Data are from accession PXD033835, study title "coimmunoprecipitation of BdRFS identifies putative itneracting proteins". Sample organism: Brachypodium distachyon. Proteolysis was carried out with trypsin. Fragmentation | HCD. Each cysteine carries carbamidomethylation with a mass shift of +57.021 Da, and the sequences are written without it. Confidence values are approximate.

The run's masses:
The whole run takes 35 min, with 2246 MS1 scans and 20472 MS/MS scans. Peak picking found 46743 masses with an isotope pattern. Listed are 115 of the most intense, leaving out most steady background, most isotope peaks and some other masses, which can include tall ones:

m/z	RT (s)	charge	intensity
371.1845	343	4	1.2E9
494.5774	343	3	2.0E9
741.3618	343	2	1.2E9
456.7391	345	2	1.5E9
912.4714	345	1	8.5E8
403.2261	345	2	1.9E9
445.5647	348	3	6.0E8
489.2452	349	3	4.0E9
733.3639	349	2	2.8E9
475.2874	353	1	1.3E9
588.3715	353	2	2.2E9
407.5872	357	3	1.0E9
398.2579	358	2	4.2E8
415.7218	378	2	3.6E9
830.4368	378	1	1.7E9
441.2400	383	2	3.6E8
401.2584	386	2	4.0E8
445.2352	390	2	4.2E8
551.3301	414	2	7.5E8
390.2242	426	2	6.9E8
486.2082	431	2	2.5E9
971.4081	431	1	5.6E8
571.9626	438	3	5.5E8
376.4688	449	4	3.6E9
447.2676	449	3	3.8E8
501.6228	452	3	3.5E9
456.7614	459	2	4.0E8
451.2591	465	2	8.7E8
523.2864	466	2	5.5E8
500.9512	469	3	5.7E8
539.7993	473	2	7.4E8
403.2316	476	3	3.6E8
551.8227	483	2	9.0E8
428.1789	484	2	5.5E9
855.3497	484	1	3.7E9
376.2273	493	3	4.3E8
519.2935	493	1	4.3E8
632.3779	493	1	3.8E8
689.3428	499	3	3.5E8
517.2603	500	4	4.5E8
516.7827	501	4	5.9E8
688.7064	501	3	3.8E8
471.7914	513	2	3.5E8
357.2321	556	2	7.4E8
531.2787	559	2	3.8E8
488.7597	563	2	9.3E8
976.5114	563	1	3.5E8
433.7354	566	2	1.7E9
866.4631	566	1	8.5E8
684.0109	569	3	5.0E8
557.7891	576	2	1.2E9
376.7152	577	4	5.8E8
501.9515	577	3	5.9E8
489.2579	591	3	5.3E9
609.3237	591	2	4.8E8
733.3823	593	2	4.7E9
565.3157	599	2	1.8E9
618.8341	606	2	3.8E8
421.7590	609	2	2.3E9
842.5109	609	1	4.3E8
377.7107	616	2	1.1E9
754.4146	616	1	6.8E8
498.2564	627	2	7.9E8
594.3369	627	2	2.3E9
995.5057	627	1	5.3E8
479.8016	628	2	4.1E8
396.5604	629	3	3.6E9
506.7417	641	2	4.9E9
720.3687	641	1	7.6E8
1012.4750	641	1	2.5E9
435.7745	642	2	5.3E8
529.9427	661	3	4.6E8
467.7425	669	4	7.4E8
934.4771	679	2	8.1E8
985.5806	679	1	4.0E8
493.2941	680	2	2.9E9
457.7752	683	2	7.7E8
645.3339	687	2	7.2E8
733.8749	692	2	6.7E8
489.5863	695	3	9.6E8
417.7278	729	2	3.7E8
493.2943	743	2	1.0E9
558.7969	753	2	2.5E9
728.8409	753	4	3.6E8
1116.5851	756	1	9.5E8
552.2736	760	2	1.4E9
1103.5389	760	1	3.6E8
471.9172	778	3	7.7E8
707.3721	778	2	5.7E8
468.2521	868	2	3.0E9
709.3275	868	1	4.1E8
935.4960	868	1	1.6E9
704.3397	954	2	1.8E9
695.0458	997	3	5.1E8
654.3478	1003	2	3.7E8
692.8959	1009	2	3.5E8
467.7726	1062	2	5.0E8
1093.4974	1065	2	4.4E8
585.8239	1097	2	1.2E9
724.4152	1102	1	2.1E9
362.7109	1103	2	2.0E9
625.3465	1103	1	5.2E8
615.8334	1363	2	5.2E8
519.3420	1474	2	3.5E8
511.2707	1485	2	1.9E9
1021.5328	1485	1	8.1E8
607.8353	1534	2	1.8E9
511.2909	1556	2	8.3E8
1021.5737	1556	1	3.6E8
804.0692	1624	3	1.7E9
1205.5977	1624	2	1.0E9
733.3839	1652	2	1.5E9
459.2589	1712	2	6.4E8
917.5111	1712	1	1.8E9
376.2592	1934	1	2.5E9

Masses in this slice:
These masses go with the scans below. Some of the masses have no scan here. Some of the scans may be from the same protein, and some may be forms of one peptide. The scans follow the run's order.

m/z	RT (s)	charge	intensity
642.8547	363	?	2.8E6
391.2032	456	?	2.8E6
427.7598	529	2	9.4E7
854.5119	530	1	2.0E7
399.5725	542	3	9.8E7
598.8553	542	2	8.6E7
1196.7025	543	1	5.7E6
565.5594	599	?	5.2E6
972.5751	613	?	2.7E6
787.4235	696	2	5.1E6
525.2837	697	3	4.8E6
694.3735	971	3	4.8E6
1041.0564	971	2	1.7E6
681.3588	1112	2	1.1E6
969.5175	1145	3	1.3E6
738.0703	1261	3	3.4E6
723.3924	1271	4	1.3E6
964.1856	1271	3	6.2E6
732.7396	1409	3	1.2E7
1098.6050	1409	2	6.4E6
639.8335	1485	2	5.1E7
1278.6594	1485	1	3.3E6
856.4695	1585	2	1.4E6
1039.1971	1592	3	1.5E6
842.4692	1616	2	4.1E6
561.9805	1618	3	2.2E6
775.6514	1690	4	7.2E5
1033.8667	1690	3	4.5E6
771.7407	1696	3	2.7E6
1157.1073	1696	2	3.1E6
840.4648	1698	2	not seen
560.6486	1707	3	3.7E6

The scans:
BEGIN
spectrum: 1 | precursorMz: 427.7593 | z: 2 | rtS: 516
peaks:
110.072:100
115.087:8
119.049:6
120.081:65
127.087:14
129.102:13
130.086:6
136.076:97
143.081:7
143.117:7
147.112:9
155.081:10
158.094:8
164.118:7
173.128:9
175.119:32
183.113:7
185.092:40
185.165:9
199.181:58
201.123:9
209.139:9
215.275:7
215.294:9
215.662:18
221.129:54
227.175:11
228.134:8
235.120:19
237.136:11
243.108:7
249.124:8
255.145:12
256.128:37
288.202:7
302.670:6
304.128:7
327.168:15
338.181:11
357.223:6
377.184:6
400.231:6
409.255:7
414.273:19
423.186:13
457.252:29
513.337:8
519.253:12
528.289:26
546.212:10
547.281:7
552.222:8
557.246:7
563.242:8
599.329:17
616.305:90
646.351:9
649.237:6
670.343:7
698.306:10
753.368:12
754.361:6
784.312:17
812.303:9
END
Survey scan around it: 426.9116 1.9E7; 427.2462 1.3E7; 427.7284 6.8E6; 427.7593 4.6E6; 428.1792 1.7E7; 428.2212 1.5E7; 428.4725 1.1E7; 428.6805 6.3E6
Fragment matches:
* 129.10 = y1-H2O
* 130.09 = y1-NH3
* 147.11 = y1
* 243.11 = b3
* 414.27 = y4
* 513.34 = y5
Peptide matches: {"AGNVVPGIK": 0.90}

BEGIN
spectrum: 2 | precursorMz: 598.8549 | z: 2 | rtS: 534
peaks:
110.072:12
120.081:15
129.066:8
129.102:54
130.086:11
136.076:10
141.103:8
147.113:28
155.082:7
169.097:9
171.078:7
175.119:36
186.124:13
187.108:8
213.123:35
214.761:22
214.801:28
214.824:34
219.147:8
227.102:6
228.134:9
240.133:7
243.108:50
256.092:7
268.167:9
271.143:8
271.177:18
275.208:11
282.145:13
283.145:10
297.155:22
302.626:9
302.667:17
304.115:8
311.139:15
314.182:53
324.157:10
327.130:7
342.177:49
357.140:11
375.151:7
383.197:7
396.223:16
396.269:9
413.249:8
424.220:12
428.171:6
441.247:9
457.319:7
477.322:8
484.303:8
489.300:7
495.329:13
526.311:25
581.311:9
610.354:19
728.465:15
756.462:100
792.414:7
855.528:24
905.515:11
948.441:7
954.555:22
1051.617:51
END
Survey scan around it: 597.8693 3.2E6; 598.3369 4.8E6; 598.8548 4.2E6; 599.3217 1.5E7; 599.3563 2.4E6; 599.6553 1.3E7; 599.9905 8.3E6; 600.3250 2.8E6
Against scan 1, the neutral mass is about 342.19 Da heavier. Shared peaks include that scan's b3 and y1. Shifted by that mass: scan 1's y4 to 756.46 (y7 here), y5 to 855.53 (y8 here).
Fragment matches:
* 129.07 = b2
* 129.10 = y1-H2O
* 130.09 = y1-NH3
* 147.11 = y1
* 243.11 = b3
* 268.17 = internal PGI
* 314.18 = a4
* 342.18 = b4
* 413.25 = a5
* 424.22 = b5-NH3
* 441.25 = b5
* 489.30 = y4
* 495.33 = internal PGIKV
* 526.31 = y10-NH3²⁺
* 610.35 = internal PGIKVD
* 756.46 = y7
* 855.53 = y8
* 1051.62 = y10-NH3
Peptide matches: {"AGNVVPGIKVDK": 0.99}

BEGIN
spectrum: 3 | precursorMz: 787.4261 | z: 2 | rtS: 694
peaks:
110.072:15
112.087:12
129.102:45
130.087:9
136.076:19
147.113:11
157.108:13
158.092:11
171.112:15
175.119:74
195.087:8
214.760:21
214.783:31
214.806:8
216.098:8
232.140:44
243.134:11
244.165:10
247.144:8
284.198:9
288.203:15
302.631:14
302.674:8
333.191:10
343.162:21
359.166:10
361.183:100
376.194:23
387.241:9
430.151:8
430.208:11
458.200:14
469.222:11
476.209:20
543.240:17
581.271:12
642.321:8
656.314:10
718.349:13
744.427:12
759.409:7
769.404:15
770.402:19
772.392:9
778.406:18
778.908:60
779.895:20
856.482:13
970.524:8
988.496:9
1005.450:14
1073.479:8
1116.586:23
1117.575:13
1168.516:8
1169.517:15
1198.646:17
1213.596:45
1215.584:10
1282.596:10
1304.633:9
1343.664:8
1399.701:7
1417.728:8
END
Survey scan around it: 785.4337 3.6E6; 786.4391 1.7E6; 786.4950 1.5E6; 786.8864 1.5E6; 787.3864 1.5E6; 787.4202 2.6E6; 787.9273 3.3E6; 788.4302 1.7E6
Fragment matches:
* 112.09 = imm(R-NH3)
* 157.11 = y1-H2O
* 158.09 = y1-NH3
* 175.12 = y1
* 343.16 = internal VEN
* 359.17 = y3-NH3
* 376.19 = y3
* 718.35 = y6
* 778.41 = precursor-H2O²⁺
* 778.91 = precursor-NH3²⁺
* 856.48 = b8
* 970.52 = b9
* 1198.65 = b11
* 1215.58 = y11-H2O
* 1304.63 = y12
* 1399.70 = b13
* 1417.73 = y13
Peptide matches: {"RLASISVENVESNR": 0.90}

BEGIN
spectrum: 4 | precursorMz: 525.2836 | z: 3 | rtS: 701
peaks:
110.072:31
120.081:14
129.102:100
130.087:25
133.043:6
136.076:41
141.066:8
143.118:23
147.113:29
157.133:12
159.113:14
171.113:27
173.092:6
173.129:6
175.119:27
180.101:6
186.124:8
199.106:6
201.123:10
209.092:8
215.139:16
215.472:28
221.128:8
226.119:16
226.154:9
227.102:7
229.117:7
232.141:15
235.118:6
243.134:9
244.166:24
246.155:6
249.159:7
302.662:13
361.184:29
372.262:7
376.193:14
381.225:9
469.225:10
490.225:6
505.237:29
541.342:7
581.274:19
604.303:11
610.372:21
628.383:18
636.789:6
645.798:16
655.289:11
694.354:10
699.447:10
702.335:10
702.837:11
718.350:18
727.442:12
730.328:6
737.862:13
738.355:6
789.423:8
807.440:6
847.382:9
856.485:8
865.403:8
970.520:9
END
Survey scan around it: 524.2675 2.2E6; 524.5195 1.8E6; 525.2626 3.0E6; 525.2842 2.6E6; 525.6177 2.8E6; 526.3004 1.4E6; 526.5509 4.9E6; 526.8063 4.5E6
The same neutral mass as scan 3, in a different charge state and at about the same time. Recurring here: scan 3's b8, b9, y1, y3 and y6.
Fragment matches:
* 175.12 = y1
* 302.66 = y5²⁺
* 376.19 = y3
* 505.24 = y4
* 541.34 = b5
* 604.30 = y5
* 610.37 = b6-H2O
* 628.38 = b6
* 699.45 = a7
* 718.35 = y6
* 727.44 = b7
* 847.38 = y7
* 856.49 = b8
* 970.52 = b9
Peptide matches: {"RLASISVENVESNR": 0.99}

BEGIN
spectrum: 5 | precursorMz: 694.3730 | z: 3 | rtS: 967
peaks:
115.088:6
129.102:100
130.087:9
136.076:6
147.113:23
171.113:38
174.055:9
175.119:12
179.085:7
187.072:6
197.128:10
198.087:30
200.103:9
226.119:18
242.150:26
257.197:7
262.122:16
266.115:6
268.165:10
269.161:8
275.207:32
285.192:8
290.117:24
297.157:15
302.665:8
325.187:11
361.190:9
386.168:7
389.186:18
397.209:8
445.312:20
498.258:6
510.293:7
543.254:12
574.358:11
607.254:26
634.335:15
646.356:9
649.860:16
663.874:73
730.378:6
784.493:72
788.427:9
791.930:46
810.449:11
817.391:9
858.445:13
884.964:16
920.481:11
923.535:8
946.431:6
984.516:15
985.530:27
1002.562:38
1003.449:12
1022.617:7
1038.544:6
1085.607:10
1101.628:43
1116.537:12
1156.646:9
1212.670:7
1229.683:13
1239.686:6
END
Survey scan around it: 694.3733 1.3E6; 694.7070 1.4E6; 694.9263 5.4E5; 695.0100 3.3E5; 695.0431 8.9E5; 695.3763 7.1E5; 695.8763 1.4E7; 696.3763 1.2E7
Fragment matches:
* 171.11 = b2
* 175.12 = y1
* 242.15 = b3
* 730.38 = y7
* 791.93 = y15²⁺
* 858.45 = y8
* 884.96 = y17²⁺
* 920.48 = y18²⁺
* 984.52 = y20²⁺
* 1085.61 = y10
* 1156.65 = y11
Peptide matches: {"IGAAGEPSELAVKQNAEGLAR": 0.99}

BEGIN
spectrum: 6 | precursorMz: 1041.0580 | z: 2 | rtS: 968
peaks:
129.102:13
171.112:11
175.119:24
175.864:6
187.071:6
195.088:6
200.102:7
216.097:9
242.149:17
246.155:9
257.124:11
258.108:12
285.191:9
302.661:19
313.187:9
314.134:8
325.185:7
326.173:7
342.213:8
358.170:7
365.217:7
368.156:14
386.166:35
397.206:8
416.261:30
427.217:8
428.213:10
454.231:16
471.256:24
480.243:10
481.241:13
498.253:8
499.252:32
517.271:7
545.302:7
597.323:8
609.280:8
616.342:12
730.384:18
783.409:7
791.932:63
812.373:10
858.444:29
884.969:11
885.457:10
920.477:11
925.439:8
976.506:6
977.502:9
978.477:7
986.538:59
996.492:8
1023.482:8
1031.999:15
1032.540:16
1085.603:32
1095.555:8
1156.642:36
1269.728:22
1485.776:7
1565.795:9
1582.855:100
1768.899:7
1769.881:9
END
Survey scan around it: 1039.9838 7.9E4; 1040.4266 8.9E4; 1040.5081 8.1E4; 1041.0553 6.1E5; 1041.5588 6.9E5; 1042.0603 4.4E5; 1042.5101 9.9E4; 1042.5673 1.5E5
Same neutral mass as scan 5, in a different charge state and at about the same time. Recurring here: scan 5's y1, y7, y8, y10, y11, y15²⁺, y17²⁺ and y18²⁺.
Fragment matches:
* 171.11 = b2
* 175.12 = y1
* 187.07 = internal GE
* 200.10 = internal GAA
* 242.15 = b3
* 246.16 = y2
* 257.12 = internal GAAG
* 258.11 = internal AGE
* 285.19 = a4
* 313.19 = b4
* 314.13 = internal EPS
* 342.21 = y3-NH3
* 416.26 = y4
* 427.22 = internal PSEL
* 471.26 = a6
* 481.24 = b6-H2O
* 498.25 = internal PSELA
* 499.25 = b6
* 545.30 = y5
* 597.32 = internal PSELAV
* 616.34 = y6
* 730.38 = y7
* 783.41 = y15-NH3²⁺
* 791.93 = y15²⁺
* 812.37 = b9
* 858.44 = y8
* 884.97 = y17²⁺
* 920.48 = y18²⁺
* 978.48 = b11-H2O
* 986.54 = y9
* 996.49 = b11
* 1032.54 = precursor-NH3²⁺
* 1085.60 = y10
* 1095.56 = b12
* 1156.64 = y11
* 1269.73 = y12
* 1582.86 = y15
* 1768.90 = y17
Peptide matches: {"IGAAGEPSELAVKQNAEGLAR": 0.99}

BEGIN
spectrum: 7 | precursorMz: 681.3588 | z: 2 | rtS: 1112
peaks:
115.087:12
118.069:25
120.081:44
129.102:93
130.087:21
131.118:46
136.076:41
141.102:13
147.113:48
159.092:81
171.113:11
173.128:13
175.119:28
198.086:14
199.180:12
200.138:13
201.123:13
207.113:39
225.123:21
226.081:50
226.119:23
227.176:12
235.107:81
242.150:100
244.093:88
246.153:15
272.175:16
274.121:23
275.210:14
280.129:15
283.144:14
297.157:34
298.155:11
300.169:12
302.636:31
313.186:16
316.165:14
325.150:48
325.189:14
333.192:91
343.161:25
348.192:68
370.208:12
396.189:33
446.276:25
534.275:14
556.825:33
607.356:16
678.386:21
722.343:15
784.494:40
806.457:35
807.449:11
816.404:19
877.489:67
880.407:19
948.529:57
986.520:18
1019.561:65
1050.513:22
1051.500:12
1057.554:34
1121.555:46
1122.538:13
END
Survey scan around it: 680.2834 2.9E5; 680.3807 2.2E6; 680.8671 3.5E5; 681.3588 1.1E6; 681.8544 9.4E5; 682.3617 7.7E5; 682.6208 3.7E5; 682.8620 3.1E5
Fragment matches:
* 120.08 = imm(F)
* 175.12 = y1
* 226.08 = b2-H2O
* 242.15 = internal VAA
* 244.09 = b2
* 246.15 = y2
* 313.19 = internal VAAA
* 325.15 = b3-H2O
* 343.16 = b3
* 396.19 = b4-H2O
* 607.36 = y5
* 678.39 = y6
* 806.46 = y7
* 877.49 = y8
* 948.53 = y9
* 1019.56 = y10
Peptide matches: {"ENVAAAQATFLAR": 0.90}

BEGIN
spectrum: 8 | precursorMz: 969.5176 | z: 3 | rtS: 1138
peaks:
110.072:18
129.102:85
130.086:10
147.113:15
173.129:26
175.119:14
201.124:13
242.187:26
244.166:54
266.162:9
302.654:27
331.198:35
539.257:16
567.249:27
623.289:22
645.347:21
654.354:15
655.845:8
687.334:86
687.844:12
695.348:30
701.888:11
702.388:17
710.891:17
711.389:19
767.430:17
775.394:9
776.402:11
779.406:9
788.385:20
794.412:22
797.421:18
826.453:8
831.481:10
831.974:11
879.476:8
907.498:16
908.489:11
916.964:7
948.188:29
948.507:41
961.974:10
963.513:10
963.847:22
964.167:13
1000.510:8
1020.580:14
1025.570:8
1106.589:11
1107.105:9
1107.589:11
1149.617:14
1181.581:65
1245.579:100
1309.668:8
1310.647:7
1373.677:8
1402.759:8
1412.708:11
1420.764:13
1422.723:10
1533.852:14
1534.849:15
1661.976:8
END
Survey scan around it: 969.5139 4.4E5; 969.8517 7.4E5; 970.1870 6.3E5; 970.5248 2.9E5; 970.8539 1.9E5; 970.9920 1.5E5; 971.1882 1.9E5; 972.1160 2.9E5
Fragment matches:
* 110.07 = imm(H)
* 129.10 = y1-H2O
* 130.09 = y1-NH3
* 147.11 = y1
* 173.13 = a2
* 201.12 = b2
* 242.19 = internal LK
* 244.17 = y2
* 266.16 = internal HK
* 331.20 = y3
* 539.26 = a5
* 567.25 = b5
* 623.29 = y12²⁺
* 645.35 = b12-H2O²⁺
* 654.35 = b12²⁺
* 687.33 = y7
* 695.35 = b6
* 701.89 = b13-H2O²⁺
* 702.39 = b13-NH3²⁺
* 710.89 = b13²⁺
* 711.39 = b13²⁺ isotope
* 767.43 = b14²⁺
* 776.40 = b7-H2O
* 788.39 = y8
* 794.41 = b7
* 831.48 = b15²⁺
* 879.48 = y17²⁺
* 907.50 = b8
* 963.51 = precursor-H2O³⁺
* 963.85 = precursor-NH3³⁺
* 1000.51 = y19²⁺
* 1020.58 = b9
* 1106.59 = y21²⁺
* 1149.62 = b10
* 1181.58 = y12-CH4SO
* 1245.58 = y12
* 1309.67 = y13-CH4SO
* 1373.68 = y13
* 1402.76 = b13-H2O
* 1420.76 = b13
* 1533.85 = b14
* 1534.85 = b14 isotope
* 1661.98 = b15
Peptide matches: {"SLNDHKVLLEGTLLKPNM(ox)VTPGSDSPK": 0.99}

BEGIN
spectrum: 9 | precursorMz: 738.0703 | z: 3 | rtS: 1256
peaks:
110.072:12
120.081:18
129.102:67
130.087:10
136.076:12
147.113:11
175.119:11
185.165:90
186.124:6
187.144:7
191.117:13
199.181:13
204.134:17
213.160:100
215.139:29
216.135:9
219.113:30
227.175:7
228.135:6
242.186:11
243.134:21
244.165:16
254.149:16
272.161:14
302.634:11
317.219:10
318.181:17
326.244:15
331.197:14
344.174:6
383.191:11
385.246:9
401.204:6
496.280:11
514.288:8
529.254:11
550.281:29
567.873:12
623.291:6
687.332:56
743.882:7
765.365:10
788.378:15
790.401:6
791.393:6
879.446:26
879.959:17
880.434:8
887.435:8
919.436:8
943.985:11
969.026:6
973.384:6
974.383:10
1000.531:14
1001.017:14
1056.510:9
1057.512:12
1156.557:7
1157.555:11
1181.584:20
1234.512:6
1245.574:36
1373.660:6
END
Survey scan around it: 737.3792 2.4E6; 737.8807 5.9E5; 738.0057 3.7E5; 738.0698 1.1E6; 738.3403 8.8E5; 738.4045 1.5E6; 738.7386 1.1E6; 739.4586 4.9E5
Compared with scan 8, the neutral mass is about 694.34 Da lighter. Recurring here: scan 8's y2, y3, y7, y8, y12, y12²⁺, y13 and y19²⁺. Shifted by that mass: scan 8's b8 to 213.16 (b2 here), b9 to 326.24 (b3 here).
Fragment matches:
* 129.10 = y1-H2O
* 130.09 = y1-NH3
* 147.11 = y1
* 185.17 = a2
* 187.14 = internal TL-CO
* 199.18 = internal LL-CO
* 213.16 = b2
* 215.14 = internal TL
* 227.18 = internal LL
* 242.19 = internal LK
* 243.13 = internal LE
* 244.17 = y2
* 254.15 = internal GTL-H2O
* 272.16 = internal GTL
* 326.24 = b3
* 331.20 = y3
* 344.17 = y7²⁺
* 385.25 = internal GTLL
* 401.20 = internal LEGT
* 623.29 = y12²⁺
* 687.33 = y7
* 743.88 = y14²⁺
* 788.38 = y8
* 879.45 = y17²⁺
* 887.44 = y9
* 943.99 = y18²⁺
* 1000.53 = y19²⁺
* 1181.58 = y12-CH4SO
* 1245.57 = y12
* 1373.66 = y13
Peptide matches: {"VLLEGTLLKPNM(ox)VTPGSDSPK": 0.99}

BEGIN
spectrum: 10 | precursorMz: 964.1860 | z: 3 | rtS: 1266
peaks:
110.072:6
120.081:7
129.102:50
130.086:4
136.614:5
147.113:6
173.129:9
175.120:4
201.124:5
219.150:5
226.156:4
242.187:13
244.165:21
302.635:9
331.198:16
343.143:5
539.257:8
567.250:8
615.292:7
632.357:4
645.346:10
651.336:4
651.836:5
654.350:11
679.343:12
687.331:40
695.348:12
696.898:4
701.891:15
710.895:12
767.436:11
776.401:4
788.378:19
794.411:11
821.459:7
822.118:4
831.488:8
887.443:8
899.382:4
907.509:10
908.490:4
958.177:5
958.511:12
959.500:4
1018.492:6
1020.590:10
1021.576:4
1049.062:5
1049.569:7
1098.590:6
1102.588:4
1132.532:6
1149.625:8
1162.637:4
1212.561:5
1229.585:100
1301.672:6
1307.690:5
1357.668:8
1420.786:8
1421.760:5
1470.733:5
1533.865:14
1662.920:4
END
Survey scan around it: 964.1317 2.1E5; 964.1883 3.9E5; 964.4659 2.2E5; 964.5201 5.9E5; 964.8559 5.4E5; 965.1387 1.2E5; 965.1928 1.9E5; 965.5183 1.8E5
Against scan 8, the neutral mass is about 15.99 Da lighter. Recurring here: scan 8's b14, b14²⁺, b15²⁺, y1, y2, y3, y7 and y8. Shifted by that mass, divided by the ion's charge: scan 8's y12 to 1229.59, y12²⁺ to 615.29, y13 to 1357.67, y21²⁺ to 1098.59.
Fragment matches:
* 110.07 = imm(H)
* 129.10 = y1-H2O
* 130.09 = y1-NH3
* 147.11 = y1
* 173.13 = a2
* 201.12 = b2
* 226.16 = y2-H2O
* 242.19 = internal LK
* 244.17 = y2
* 331.20 = y3
* 343.14 = internal PNM
* 539.26 = a5
* 567.25 = b5
* 615.29 = y12²⁺
* 645.35 = b12-H2O²⁺
* 654.35 = b12²⁺
* 679.34 = y13²⁺
* 687.33 = y7
* 695.35 = b6
* 701.89 = b13-H2O²⁺
* 710.90 = b13²⁺
* 767.44 = b14²⁺
* 776.40 = b7-H2O
* 788.38 = y8
* 794.41 = b7
* 831.49 = b15²⁺
* 887.44 = y9
* 907.51 = b8
* 958.18 = precursor-H2O³⁺
* 958.51 = precursor-NH3³⁺
* 1018.49 = y10
* 1020.59 = b9
* 1049.06 = y20²⁺
* 1049.57 = y20²⁺ isotope
* 1098.59 = y21²⁺
* 1102.59 = b20²⁺
* 1132.53 = y11
* 1149.63 = b10
* 1162.64 = y22²⁺
* 1212.56 = y12-NH3
* 1229.59 = y12
* 1307.69 = b12
* 1357.67 = y13
* 1420.79 = b13
* 1470.73 = y14
* 1533.87 = b14
Peptide matches: {"SLNDHKVLLEGTLLKPNMVTPGSDSPK": 0.99}

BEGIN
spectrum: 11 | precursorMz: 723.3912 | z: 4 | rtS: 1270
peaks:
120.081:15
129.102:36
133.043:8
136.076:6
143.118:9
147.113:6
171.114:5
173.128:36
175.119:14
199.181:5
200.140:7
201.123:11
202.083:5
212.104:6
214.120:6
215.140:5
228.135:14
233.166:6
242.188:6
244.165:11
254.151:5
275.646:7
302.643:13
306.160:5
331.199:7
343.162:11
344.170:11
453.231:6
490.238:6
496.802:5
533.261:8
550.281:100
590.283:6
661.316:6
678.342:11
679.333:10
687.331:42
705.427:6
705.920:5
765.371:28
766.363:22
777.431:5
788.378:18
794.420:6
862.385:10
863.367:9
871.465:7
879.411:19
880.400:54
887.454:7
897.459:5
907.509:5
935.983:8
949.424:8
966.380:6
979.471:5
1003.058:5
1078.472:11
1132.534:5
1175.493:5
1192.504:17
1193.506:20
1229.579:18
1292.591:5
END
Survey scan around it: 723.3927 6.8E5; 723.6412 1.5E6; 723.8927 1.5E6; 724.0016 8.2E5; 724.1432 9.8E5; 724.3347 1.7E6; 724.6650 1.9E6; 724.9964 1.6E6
The same neutral mass as scan 10, at another charge and at about the same time. Shared peaks include scan 10's y2, y3, y7, y8, y9, y11, y12 and y13²⁺.
Fragment matches:
* 129.10 = y1-H2O
* 147.11 = y1
* 173.13 = a2
* 201.12 = b2
* 244.17 = y2
* 331.20 = y3
* 343.16 = internal LND
* 344.17 = y7²⁺
* 453.23 = y13³⁺
* 533.26 = y5
* 590.28 = y6
* 679.33 = y13²⁺
* 687.33 = y7
* 788.38 = y8
* 794.42 = b7
* 871.47 = y17²⁺
* 887.45 = y9
* 907.51 = b8
* 935.98 = y18²⁺
* 1132.53 = y11
* 1229.58 = y12
Peptide matches: {"SLNDHKVLLEGTLLKPNMVTPGSDSPK": 0.99}

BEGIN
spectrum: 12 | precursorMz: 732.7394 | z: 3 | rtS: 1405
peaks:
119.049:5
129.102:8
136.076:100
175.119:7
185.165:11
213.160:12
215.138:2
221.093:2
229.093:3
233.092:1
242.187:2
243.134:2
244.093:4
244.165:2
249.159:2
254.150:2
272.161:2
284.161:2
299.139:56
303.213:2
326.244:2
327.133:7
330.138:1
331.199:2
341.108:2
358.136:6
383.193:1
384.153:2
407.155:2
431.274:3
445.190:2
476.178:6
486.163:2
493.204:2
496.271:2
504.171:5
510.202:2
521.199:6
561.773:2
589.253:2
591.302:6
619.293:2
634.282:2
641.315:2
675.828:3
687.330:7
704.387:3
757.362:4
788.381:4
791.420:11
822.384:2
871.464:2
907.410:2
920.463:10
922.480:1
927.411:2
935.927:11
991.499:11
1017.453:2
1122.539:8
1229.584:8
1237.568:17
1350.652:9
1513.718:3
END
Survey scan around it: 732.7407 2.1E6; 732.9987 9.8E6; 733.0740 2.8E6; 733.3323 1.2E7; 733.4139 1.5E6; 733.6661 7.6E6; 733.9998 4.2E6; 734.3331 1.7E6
Against scan 9, the neutral mass is about 15.99 Da lighter. Recurring here: that scan's b2, b3, y2, y3, y7 and y8. Moved by the same mass, divided by the ion's charge: scan 9's y12 to 1229.58, y17²⁺ to 871.46.
Fragment matches:
* 129.10 = y1-H2O
* 185.17 = a2
* 213.16 = b2
* 244.17 = y2
* 326.24 = b3
* 331.20 = y3
* 687.33 = y7
* 788.38 = y8
* 871.46 = y17²⁺
* 1229.58 = y12
Peptide matches: {"VLLEGTLLKPNMVTPGSDSPK": 0.90}
Another precursor seems to contribute: YYGGNEYIDMAESLCQKR/3 at m/z 733.00, with y1 175.12, y2 303.21, b2 327.13, b3 384.15, y3 431.27, y4 591.30, y5 704.39, y6 791.42, y7 920.46, y8 991.50, y9 1122.54, y10 1237.57, y11 1350.65, y12 1513.72

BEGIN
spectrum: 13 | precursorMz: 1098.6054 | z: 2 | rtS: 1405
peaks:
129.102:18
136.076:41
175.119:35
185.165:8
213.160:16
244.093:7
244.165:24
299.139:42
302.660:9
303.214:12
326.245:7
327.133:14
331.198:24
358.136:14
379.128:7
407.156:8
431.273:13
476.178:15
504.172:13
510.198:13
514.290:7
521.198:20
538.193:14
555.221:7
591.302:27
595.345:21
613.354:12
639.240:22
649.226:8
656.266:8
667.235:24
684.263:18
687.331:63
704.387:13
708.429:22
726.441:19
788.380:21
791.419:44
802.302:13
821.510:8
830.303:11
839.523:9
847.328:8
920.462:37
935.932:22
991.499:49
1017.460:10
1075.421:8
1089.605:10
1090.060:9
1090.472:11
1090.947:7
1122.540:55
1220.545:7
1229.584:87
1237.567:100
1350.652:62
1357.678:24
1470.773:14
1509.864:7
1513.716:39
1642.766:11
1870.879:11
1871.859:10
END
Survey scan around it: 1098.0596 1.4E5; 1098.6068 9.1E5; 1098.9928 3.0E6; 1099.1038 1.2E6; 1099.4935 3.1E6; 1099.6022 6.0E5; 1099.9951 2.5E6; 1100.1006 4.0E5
Same neutral mass as scan 12, at another charge and at about the same time. Recurring here: scan 12's b2, b3, y2, y3, y7, y8 and y12.
Fragment matches:
* 129.10 = y1-H2O
* 185.17 = a2
* 213.16 = b2
* 244.17 = y2
* 326.25 = b3
* 331.20 = y3
* 595.35 = b6-H2O
* 613.35 = b6
* 687.33 = y7
* 708.43 = b7-H2O
* 726.44 = b7
* 788.38 = y8
* 821.51 = b8-H2O
* 839.52 = b8
* 1089.61 = precursor-H2O²⁺
* 1229.58 = y12
* 1357.68 = y13
* 1470.77 = y14
* 1509.86 = b14
Peptide matches: {"VLLEGTLLKPNMVTPGSDSPK": 0.99}

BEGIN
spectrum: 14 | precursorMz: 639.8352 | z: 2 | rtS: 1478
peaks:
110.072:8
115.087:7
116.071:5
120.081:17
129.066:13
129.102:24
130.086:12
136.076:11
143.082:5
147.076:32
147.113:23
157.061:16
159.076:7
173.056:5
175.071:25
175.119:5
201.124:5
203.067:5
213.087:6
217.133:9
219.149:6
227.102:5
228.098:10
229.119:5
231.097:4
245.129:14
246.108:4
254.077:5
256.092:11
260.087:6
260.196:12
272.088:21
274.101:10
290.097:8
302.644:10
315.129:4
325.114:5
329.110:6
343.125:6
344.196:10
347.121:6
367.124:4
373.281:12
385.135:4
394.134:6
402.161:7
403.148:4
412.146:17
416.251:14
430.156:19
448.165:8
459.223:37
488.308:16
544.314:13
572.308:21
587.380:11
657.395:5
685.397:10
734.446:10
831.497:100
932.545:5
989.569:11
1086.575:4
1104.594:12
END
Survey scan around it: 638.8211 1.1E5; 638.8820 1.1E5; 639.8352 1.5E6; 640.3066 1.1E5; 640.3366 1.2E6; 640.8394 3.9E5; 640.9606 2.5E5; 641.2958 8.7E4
Fragment matches:
* 120.08 = imm(F)
* 129.10 = y1-H2O
* 130.09 = y1-NH3
* 147.08 = a2
* 147.11 = y1
* 157.06 = b2-H2O
* 159.08 = internal GT
* 173.06 = internal DG
* 175.07 = b2
* 201.12 = internal DI-CO
* 203.07 = internal SD
* 217.13 = internal PF-CO
* 229.12 = internal DI
* 245.13 = internal PF
* 260.09 = internal SDG
* 260.20 = y2
* 272.09 = b3-H2O
* 290.10 = b3
* 329.11 = b4-H2O
* 344.20 = internal PFV
* 347.12 = b4
* 373.28 = y3
* 416.25 = y7²⁺
* 430.16 = b5-H2O
* 448.17 = b5
* 459.22 = internal PFVD
* 488.31 = y4
* 572.31 = internal PFVDI
* 587.38 = y5
* 685.40 = internal PFVDIL
* 734.45 = y6
* 831.50 = y7
* 932.55 = y8
* 989.57 = y9
* 1086.58 = y10-H2O
* 1104.59 = y10
Peptide matches: {"SSDGTPFVDILK": 0.99}

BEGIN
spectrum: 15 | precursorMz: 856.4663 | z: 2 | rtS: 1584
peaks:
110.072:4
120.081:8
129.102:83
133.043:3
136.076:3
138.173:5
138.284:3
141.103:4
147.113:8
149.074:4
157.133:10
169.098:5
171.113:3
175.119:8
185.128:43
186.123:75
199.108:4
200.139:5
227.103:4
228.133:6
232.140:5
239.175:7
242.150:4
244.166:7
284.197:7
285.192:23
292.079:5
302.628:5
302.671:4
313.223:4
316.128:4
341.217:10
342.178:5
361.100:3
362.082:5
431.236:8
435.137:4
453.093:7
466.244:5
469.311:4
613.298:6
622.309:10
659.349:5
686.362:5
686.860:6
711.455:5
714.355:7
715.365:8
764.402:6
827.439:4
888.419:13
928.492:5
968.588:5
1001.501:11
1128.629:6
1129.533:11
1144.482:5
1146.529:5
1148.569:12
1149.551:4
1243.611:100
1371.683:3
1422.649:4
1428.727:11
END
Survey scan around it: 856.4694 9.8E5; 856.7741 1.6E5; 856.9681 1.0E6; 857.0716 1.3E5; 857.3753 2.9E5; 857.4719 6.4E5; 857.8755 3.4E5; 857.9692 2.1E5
Fragment matches:
* 120.08 = imm(F)
* 157.13 = a2
* 171.11 = internal AV
* 175.12 = y1
* 185.13 = b2
* 186.12 = internal GK
* 228.13 = internal AVG
* 232.14 = y2
* 284.20 = b3
* 285.19 = internal VGK
* 313.22 = a4
* 316.13 = internal PW(diox)
* 341.22 = b4
* 466.24 = y4
* 469.31 = b5
* 622.31 = y10²⁺
* 686.36 = y11²⁺
* 686.86 = y11²⁺ isotope
* 714.36 = y6
* 764.40 = y13²⁺
* 827.44 = y7
* 928.49 = y8
* 1129.53 = y9-NH3
* 1243.61 = y10
* 1428.73 = y12
Peptide matches: {"LAVGKPW(diox)TLTFSFGR": 0.90}

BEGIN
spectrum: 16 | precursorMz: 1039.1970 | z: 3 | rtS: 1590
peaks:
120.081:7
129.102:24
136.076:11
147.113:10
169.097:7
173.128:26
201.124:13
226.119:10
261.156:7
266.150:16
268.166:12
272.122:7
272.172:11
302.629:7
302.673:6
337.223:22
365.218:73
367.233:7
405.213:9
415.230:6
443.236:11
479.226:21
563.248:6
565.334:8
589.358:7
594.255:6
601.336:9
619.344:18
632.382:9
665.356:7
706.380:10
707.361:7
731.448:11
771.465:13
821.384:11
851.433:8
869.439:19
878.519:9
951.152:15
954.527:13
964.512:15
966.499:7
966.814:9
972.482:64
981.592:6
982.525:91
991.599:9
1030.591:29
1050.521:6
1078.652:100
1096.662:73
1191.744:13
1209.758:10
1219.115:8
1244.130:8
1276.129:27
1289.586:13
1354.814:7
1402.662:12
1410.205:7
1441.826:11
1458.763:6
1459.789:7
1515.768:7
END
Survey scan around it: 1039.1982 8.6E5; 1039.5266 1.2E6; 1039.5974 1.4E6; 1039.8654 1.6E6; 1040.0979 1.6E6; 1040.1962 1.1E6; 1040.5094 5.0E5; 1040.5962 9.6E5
Fragment matches:
* 120.08 = imm(F)
* 129.10 = y1-H2O
* 147.11 = y1
* 173.13 = a2
* 201.12 = b2
* 261.16 = y2
* 415.23 = y4-CH4SO
* 479.23 = y4
* 565.33 = b6
* 594.26 = y5
* 821.38 = y7
* 972.48 = y28³⁺
* 1050.52 = y9
* 1244.13 = y24-CH4SO²⁺
* 1276.13 = y24²⁺
Peptide matches: {"TVPPAVPGIVFLSGGQSEEEATKNLDAM(ox)NK": 0.90}
Another precursor seems to contribute: KFETLSYLPPLTVESLLK/2 at m/z 1039.60, with b3 405.21, y5 589.36, b5 619.34, b6 706.38, b7 869.44, b8 982.53, y10 1096.66

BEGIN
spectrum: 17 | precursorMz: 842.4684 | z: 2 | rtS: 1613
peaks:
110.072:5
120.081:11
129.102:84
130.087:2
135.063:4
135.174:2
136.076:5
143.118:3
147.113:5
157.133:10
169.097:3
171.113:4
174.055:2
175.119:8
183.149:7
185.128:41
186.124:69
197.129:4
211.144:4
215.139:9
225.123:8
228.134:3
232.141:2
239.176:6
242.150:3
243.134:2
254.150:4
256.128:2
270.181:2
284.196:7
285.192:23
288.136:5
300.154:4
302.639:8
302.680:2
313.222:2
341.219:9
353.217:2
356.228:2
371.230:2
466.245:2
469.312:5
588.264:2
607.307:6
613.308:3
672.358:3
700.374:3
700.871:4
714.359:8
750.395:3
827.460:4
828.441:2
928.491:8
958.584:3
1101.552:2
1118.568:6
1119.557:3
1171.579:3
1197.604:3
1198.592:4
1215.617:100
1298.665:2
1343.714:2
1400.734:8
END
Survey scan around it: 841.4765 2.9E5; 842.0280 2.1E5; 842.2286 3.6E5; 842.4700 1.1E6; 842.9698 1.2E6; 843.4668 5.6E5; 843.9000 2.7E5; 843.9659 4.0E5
Against scan 15, this peptide measures about 28.00 Da lighter. The peaks in common include scan 15's b3, b4, b5, y1, y2, y4, y6 and y8. Moved by the same mass, divided by the ion's charge: that scan's y10 to 1215.62, y11²⁺ to 672.36, y12 to 1400.73.
Fragment matches:
* 120.08 = imm(F)
* 143.12 = internal AV-CO
* 157.13 = a2
* 171.11 = internal AV
* 175.12 = y1
* 185.13 = b2
* 186.12 = internal GK
* 197.13 = internal TL-H2O
* 215.14 = internal TL
* 228.13 = internal AVG
* 232.14 = y2
* 284.20 = b3
* 285.19 = internal VGK
* 288.14 = internal PW(kyn)
* 313.22 = a4
* 341.22 = b4
* 356.23 = internal AVGK
* 466.25 = y4
* 469.31 = b5
* 613.31 = y5
* 672.36 = y11²⁺
* 700.87 = y12²⁺
* 714.36 = y6
* 928.49 = y8
* 1118.57 = y9
* 1197.60 = y10-H2O
* 1198.59 = y10-NH3
* 1215.62 = y10
* 1343.71 = y11
* 1400.73 = y12
Peptide matches: {"LAVGKPW(kyn)TLTFSFGR": 0.90}

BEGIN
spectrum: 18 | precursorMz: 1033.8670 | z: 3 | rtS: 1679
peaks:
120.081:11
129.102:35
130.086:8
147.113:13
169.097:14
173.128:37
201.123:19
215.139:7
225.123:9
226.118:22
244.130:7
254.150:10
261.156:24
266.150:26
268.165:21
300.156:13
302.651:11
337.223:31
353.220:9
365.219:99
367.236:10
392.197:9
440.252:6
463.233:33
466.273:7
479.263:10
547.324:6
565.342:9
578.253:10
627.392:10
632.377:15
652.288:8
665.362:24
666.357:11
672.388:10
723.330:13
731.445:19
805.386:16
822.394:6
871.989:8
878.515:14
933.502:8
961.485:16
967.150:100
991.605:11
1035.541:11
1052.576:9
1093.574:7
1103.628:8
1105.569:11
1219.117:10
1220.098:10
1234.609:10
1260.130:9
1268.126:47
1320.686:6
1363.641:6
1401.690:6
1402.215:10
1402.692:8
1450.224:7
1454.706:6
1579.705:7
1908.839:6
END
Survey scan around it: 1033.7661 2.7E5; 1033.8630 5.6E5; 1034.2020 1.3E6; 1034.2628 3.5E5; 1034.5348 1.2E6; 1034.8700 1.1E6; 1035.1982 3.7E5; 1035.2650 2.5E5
Compared with scan 16, this peptide measures about 15.99 Da lighter. Shared peaks include that scan's b2, b6, y1 and y2. Shifted by that mass, divided by the ion's charge: that scan's y4 to 463.23, y5 to 578.25, y7 to 805.39, y24²⁺ to 1268.13, y28³⁺ to 967.15.
Fragment matches:
* 120.08 = imm(F)
* 129.10 = y1-H2O
* 130.09 = y1-NH3
* 147.11 = y1
* 173.13 = a2
* 201.12 = b2
* 244.13 = y2-NH3
* 254.15 = internal VPG
* 261.16 = y2
* 266.15 = internal PPA
* 268.17 = internal PAV
* 300.16 = internal LDA
* 365.22 = internal VPPA
* 367.24 = internal VPGI
* 392.20 = y3
* 463.23 = y4
* 466.27 = b5
* 547.32 = b6-H2O
* 565.34 = b6
* 578.25 = y5
* 805.39 = y7
* 967.15 = y28³⁺
* 1105.57 = y10
* 1234.61 = y11
* 1268.13 = y24²⁺
* 1363.64 = y12
* 1401.69 = y27²⁺
* 1450.22 = y28²⁺
* 1579.71 = y14
* 1908.84 = y18
Peptide matches: {"TVPPAVPGIVFLSGGQSEEEATKNLDAMNK": 0.99}

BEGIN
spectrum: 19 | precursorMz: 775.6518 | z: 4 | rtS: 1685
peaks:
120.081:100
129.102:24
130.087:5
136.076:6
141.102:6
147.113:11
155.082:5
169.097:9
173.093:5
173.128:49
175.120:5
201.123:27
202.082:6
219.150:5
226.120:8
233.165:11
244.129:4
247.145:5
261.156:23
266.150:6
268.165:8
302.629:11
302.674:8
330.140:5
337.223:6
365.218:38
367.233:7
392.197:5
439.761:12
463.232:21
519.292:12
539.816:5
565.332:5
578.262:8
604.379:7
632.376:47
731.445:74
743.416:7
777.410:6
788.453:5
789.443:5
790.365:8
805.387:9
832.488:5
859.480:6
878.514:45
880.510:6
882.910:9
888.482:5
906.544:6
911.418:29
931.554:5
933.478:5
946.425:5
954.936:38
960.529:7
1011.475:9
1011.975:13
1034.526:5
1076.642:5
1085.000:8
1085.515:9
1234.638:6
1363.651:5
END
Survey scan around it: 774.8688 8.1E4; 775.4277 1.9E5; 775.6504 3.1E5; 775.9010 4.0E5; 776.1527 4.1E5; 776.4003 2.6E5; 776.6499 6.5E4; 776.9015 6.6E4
Same neutral mass as scan 18, in a different charge state and at about the same time. Recurring here: that scan's b6, y1, y2, y3, y4, y5, y7 and y12.
Fragment matches:
* 120.08 = imm(F)
* 129.10 = y1-H2O
* 130.09 = y1-NH3
* 141.10 = internal PA-CO
* 147.11 = y1
* 155.08 = internal PG
* 169.10 = internal PA
* 173.09 = internal AT
* 173.13 = a2
* 201.12 = b2
* 202.08 = internal SGG
* 219.15 = internal VF-CO
* 244.13 = y2-NH3
* 247.15 = internal VF
* 261.16 = y2
* 266.15 = internal PPA
* 268.17 = internal PAV
* 330.14 = internal SGGQ
* 365.22 = internal VPPA
* 367.23 = internal VPGI
* 392.20 = y3
* 463.23 = y4
* 519.29 = internal PPAVPG
* 565.33 = b6
* 578.26 = y5
* 790.37 = y14²⁺
* 805.39 = y7
* 832.49 = b9
* 882.91 = y16²⁺
* 911.42 = y17²⁺
* 931.55 = b10
* 933.48 = y8
* 946.43 = y18-NH3²⁺
* 954.94 = y18²⁺
* 1011.48 = y19²⁺
* 1011.98 = y19²⁺ isotope
* 1034.53 = y9
* 1085.00 = y20²⁺
* 1363.65 = y12
Peptide matches: {"TVPPAVPGIVFLSGGQSEEEATKNLDAMNK": 0.99}

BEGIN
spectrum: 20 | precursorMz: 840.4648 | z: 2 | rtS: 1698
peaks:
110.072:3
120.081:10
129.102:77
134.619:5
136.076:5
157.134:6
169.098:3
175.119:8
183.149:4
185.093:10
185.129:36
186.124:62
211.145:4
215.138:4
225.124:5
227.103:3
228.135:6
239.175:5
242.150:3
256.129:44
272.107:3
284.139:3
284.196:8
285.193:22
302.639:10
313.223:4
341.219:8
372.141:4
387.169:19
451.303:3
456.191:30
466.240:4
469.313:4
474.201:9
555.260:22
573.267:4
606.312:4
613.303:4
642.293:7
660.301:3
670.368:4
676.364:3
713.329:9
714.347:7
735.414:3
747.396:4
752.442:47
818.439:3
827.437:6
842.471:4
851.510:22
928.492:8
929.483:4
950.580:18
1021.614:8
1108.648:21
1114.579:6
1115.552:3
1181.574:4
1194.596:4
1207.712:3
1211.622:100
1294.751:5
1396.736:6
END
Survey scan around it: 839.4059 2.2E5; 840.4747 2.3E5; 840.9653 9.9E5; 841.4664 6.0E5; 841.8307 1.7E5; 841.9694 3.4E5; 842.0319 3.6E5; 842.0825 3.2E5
Relative to scan 17, the neutral mass is about 4.01 Da lighter. The peaks in common include that scan's b3, b4, b5, y1, y4, y5, y6 and y8. Moved by the same mass, divided by the ion's charge: scan 17's y9 to 1114.58, y10 to 1211.62, y11²⁺ to 670.37, y12 to 1396.74.
Fragment matches:
* 120.08 = imm(F)
* 157.13 = a2
* 175.12 = y1
* 185.13 = b2
* 228.14 = internal AVG
* 284.20 = b3
* 285.19 = internal VGK
* 313.22 = a4
* 341.22 = b4
* 451.30 = b5-H2O
* 466.24 = y4
* 469.31 = b5
* 606.31 = y10²⁺
* 613.30 = y5
* 670.37 = y11²⁺
* 714.35 = y6
* 735.41 = b7-NH3
* 752.44 = b7
* 827.44 = y7
* 928.49 = y8
* 1114.58 = y9
* 1194.60 = y10-NH3
* 1211.62 = y10
* 1396.74 = y12
Peptide matches: {"LAVGKPWTLTFSFGR": 0.99}

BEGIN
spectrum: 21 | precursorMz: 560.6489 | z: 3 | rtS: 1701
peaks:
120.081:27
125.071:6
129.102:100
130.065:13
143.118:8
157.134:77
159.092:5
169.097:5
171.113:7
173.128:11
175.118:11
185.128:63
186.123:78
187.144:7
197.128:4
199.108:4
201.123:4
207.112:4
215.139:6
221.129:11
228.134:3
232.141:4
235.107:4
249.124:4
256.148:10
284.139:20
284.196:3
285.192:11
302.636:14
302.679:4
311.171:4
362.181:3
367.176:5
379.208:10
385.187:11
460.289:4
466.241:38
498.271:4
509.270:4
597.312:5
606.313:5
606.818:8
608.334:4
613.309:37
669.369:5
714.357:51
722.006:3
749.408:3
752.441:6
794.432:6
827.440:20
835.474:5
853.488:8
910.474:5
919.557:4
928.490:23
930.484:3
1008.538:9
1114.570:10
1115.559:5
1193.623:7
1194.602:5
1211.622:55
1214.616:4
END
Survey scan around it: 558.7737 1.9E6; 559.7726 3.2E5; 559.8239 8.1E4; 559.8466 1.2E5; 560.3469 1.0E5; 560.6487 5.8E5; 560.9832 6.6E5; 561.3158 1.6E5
The same neutral mass as scan 20, at another charge and at about the same time. Shared peaks include scan 20's y4, y5, y6, y7, y8, y9, y10 and y10²⁺.
Fragment matches:
* 120.08 = imm(F)
* 143.12 = internal AV-CO
* 157.13 = a2
* 159.09 = imm(W)
* 171.11 = internal AV
* 175.12 = y1
* 185.13 = b2
* 186.12 = internal GK
* 187.14 = internal TL-CO
* 197.13 = internal TL-H2O
* 207.11 = internal FS-CO
* 215.14 = internal TL
* 221.13 = internal TF-CO
* 228.13 = internal AVG
* 232.14 = y2
* 235.11 = internal FS
* 249.12 = internal TF
* 284.14 = internal PW
* 284.20 = b3
* 285.19 = internal VGK
* 362.18 = y3-NH3
* 367.18 = internal PWT-H2O
* 379.21 = y3
* 385.19 = internal PWT
* 466.24 = y4
* 498.27 = internal PWTL
* 597.31 = y10-H2O²⁺
* 606.31 = y10²⁺
* 613.31 = y5
* 714.36 = y6
* 752.44 = b7
* 827.44 = y7
* 835.47 = b8-H2O
* 853.49 = b8
* 910.47 = y8-H2O
* 928.49 = y8
* 1114.57 = y9
* 1193.62 = y10-H2O
* 1194.60 = y10-NH3
* 1211.62 = y10
Peptide matches: {"LAVGKPWTLTFSFGR": 0.99}

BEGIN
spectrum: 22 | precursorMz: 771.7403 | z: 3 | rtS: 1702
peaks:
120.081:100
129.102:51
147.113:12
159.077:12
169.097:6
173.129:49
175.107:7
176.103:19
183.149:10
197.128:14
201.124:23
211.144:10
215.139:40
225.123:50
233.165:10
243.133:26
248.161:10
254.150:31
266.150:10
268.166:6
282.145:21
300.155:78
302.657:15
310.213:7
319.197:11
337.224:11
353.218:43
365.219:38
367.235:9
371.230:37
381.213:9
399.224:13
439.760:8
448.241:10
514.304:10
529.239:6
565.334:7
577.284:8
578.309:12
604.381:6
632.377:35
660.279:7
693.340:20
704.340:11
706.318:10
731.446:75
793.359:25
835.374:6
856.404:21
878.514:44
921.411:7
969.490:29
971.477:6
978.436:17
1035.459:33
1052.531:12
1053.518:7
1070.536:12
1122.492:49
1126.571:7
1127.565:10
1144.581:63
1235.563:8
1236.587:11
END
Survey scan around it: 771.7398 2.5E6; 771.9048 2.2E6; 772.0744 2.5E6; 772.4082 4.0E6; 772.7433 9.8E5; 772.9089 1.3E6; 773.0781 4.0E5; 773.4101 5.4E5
Against scan 19, this peptide measures about 786.38 Da lighter. The peaks in common include scan 19's b2, b6 and y1. Shifted by that mass: that scan's y12 to 577.28 (y5 here).
Fragment matches:
* 120.08 = imm(F)
* 129.10 = y1-H2O
* 147.11 = y1
* 173.13 = a2
* 201.12 = b2
* 248.16 = y2
* 254.15 = internal VPG
* 266.15 = internal PPA
* 268.17 = internal PAV
* 319.20 = y3
* 365.22 = internal VPPA
* 367.24 = internal VPGI
* 448.24 = y4
* 514.30 = internal PGIVF
* 565.33 = b6
* 577.28 = y5
* 706.32 = y6
* 793.36 = y7
* 921.41 = y8
* 978.44 = y9
* 1035.46 = y10
* 1122.49 = y11
Peptide matches: {"TVPPAVPGIVFLSGGQSEEEATK": 0.99}

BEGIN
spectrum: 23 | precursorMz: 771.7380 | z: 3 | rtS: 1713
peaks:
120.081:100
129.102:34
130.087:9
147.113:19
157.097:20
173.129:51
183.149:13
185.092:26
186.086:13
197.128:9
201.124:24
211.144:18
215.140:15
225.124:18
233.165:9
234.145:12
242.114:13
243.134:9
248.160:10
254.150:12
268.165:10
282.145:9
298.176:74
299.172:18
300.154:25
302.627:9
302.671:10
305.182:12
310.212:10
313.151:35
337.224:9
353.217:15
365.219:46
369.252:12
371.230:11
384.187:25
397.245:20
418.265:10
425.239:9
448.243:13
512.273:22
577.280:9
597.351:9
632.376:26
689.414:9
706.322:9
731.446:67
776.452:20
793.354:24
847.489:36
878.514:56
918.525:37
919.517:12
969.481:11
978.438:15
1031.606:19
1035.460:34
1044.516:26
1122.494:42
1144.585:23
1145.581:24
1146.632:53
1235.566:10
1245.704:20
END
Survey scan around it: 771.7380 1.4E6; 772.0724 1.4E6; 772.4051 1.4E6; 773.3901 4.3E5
The same precursor as scan 22 and at about the same time. Recurring here: that scan's y2, y4, y5, y6, y7, y9, y10 and y11.
Fragment matches:
* 120.08 = imm(F)
* 129.10 = y1-H2O
* 130.09 = y1-NH3
* 147.11 = y1
* 173.13 = a2
* 201.12 = b2
* 248.16 = y2
* 254.15 = internal VPG
* 268.17 = internal PAV
* 298.18 = b3
* 365.22 = internal VPPA
* 448.24 = y4
* 577.28 = y5
* 706.32 = y6
* 793.35 = y7
* 978.44 = y9
* 1035.46 = y10
* 1122.49 = y11
* 1235.57 = y12
Peptide matches: {"TVPPAVPGIVFLSGGQSEEEATK": 0.99}
Another precursor seems to contribute: SPLVDLAASTGLLASK/2 at m/z 771.94, with b2 185.09, y2 234.15, y3 305.18, b4 397.25, y4 418.27, b5 512.27, y7 689.41, y8 776.45, y9 847.49, y10 918.53, y11 1031.61, y12 1146.63, y13 1245.70

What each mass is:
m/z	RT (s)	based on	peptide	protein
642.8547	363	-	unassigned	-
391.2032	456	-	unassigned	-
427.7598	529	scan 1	AGNVVPGIK	Fructose-bisphosphate aldolase (I1GXE4)
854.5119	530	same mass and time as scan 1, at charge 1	AGNVVPGIK	Fructose-bisphosphate aldolase (I1GXE4)
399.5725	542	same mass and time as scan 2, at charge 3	AGNVVPGIKVDK	Fructose-bisphosphate aldolase (I1GXE4)
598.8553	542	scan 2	AGNVVPGIKVDK	Fructose-bisphosphate aldolase (I1GXE4)
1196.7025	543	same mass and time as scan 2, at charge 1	AGNVVPGIKVDK	Fructose-bisphosphate aldolase (I1GXE4)
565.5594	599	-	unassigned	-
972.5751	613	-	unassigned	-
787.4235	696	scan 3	RLASISVENVESNR	Fructose-bisphosphate aldolase (I1GXE4)
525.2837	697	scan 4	RLASISVENVESNR	Fructose-bisphosphate aldolase (I1GXE4)
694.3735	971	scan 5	IGAAGEPSELAVKQNAEGLAR	Fructose-bisphosphate aldolase (I1GXE4)
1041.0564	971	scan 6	IGAAGEPSELAVKQNAEGLAR	Fructose-bisphosphate aldolase (I1GXE4)
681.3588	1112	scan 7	ENVAAAQATFLAR	Fructose-bisphosphate aldolase (I1GXE4)
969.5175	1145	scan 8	SLNDHKVLLEGTLLKPNM(ox)VTPGSDSPK	Fructose-bisphosphate aldolase (I1GXE4)
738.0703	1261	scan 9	VLLEGTLLKPNM(ox)VTPGSDSPK	Fructose-bisphosphate aldolase (I1GXE4)
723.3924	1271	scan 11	SLNDHKVLLEGTLLKPNMVTPGSDSPK	Fructose-bisphosphate aldolase (I1GXE4)
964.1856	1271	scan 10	SLNDHKVLLEGTLLKPNMVTPGSDSPK	Fructose-bisphosphate aldolase (I1GXE4)
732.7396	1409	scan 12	VLLEGTLLKPNMVTPGSDSPK	Fructose-bisphosphate aldolase (I1GXE4)
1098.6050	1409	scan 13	VLLEGTLLKPNMVTPGSDSPK	Fructose-bisphosphate aldolase (I1GXE4)
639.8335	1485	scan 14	SSDGTPFVDILK	Fructose-bisphosphate aldolase (I1GXE4)
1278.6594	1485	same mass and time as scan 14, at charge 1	SSDGTPFVDILK	Fructose-bisphosphate aldolase (I1GXE4)
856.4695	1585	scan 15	LAVGKPW(diox)TLTFSFGR	Fructose-bisphosphate aldolase (I1GXE4)
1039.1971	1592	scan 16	TVPPAVPGIVFLSGGQSEEEATKNLDAM(ox)NK	Fructose-bisphosphate aldolase (I1GXE4)
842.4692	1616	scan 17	LAVGKPW(kyn)TLTFSFGR	Fructose-bisphosphate aldolase (I1GXE4)
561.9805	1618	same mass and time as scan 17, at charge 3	LAVGKPW(kyn)TLTFSFGR	Fructose-bisphosphate aldolase (I1GXE4)
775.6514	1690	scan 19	TVPPAVPGIVFLSGGQSEEEATKNLDAMNK	Fructose-bisphosphate aldolase (I1GXE4)
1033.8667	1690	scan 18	TVPPAVPGIVFLSGGQSEEEATKNLDAMNK	Fructose-bisphosphate aldolase (I1GXE4)
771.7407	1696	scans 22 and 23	TVPPAVPGIVFLSGGQSEEEATK	Fructose-bisphosphate aldolase (I1GXE4)
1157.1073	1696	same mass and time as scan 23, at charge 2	TVPPAVPGIVFLSGGQSEEEATK	Fructose-bisphosphate aldolase (I1GXE4)
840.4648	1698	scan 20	LAVGKPWTLTFSFGR	Fructose-bisphosphate aldolase (I1GXE4)
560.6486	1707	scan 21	LAVGKPWTLTFSFGR	Fructose-bisphosphate aldolase (I1GXE4)

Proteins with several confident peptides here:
- Scans 1, 2, 3, 4, 5, 6, 7, 8, 9, 10, 11, 12, 13, 14, 15, 16, 17, 18, 19, 20, 21, 22 and 23: 11 peptides of Fructose-bisphosphate aldolase (LOC100832935, I1GXE4). These scans cover residues 39-52, 83-106, 149-169, 212-238, 255-299 and 314-326 of its 360 residues.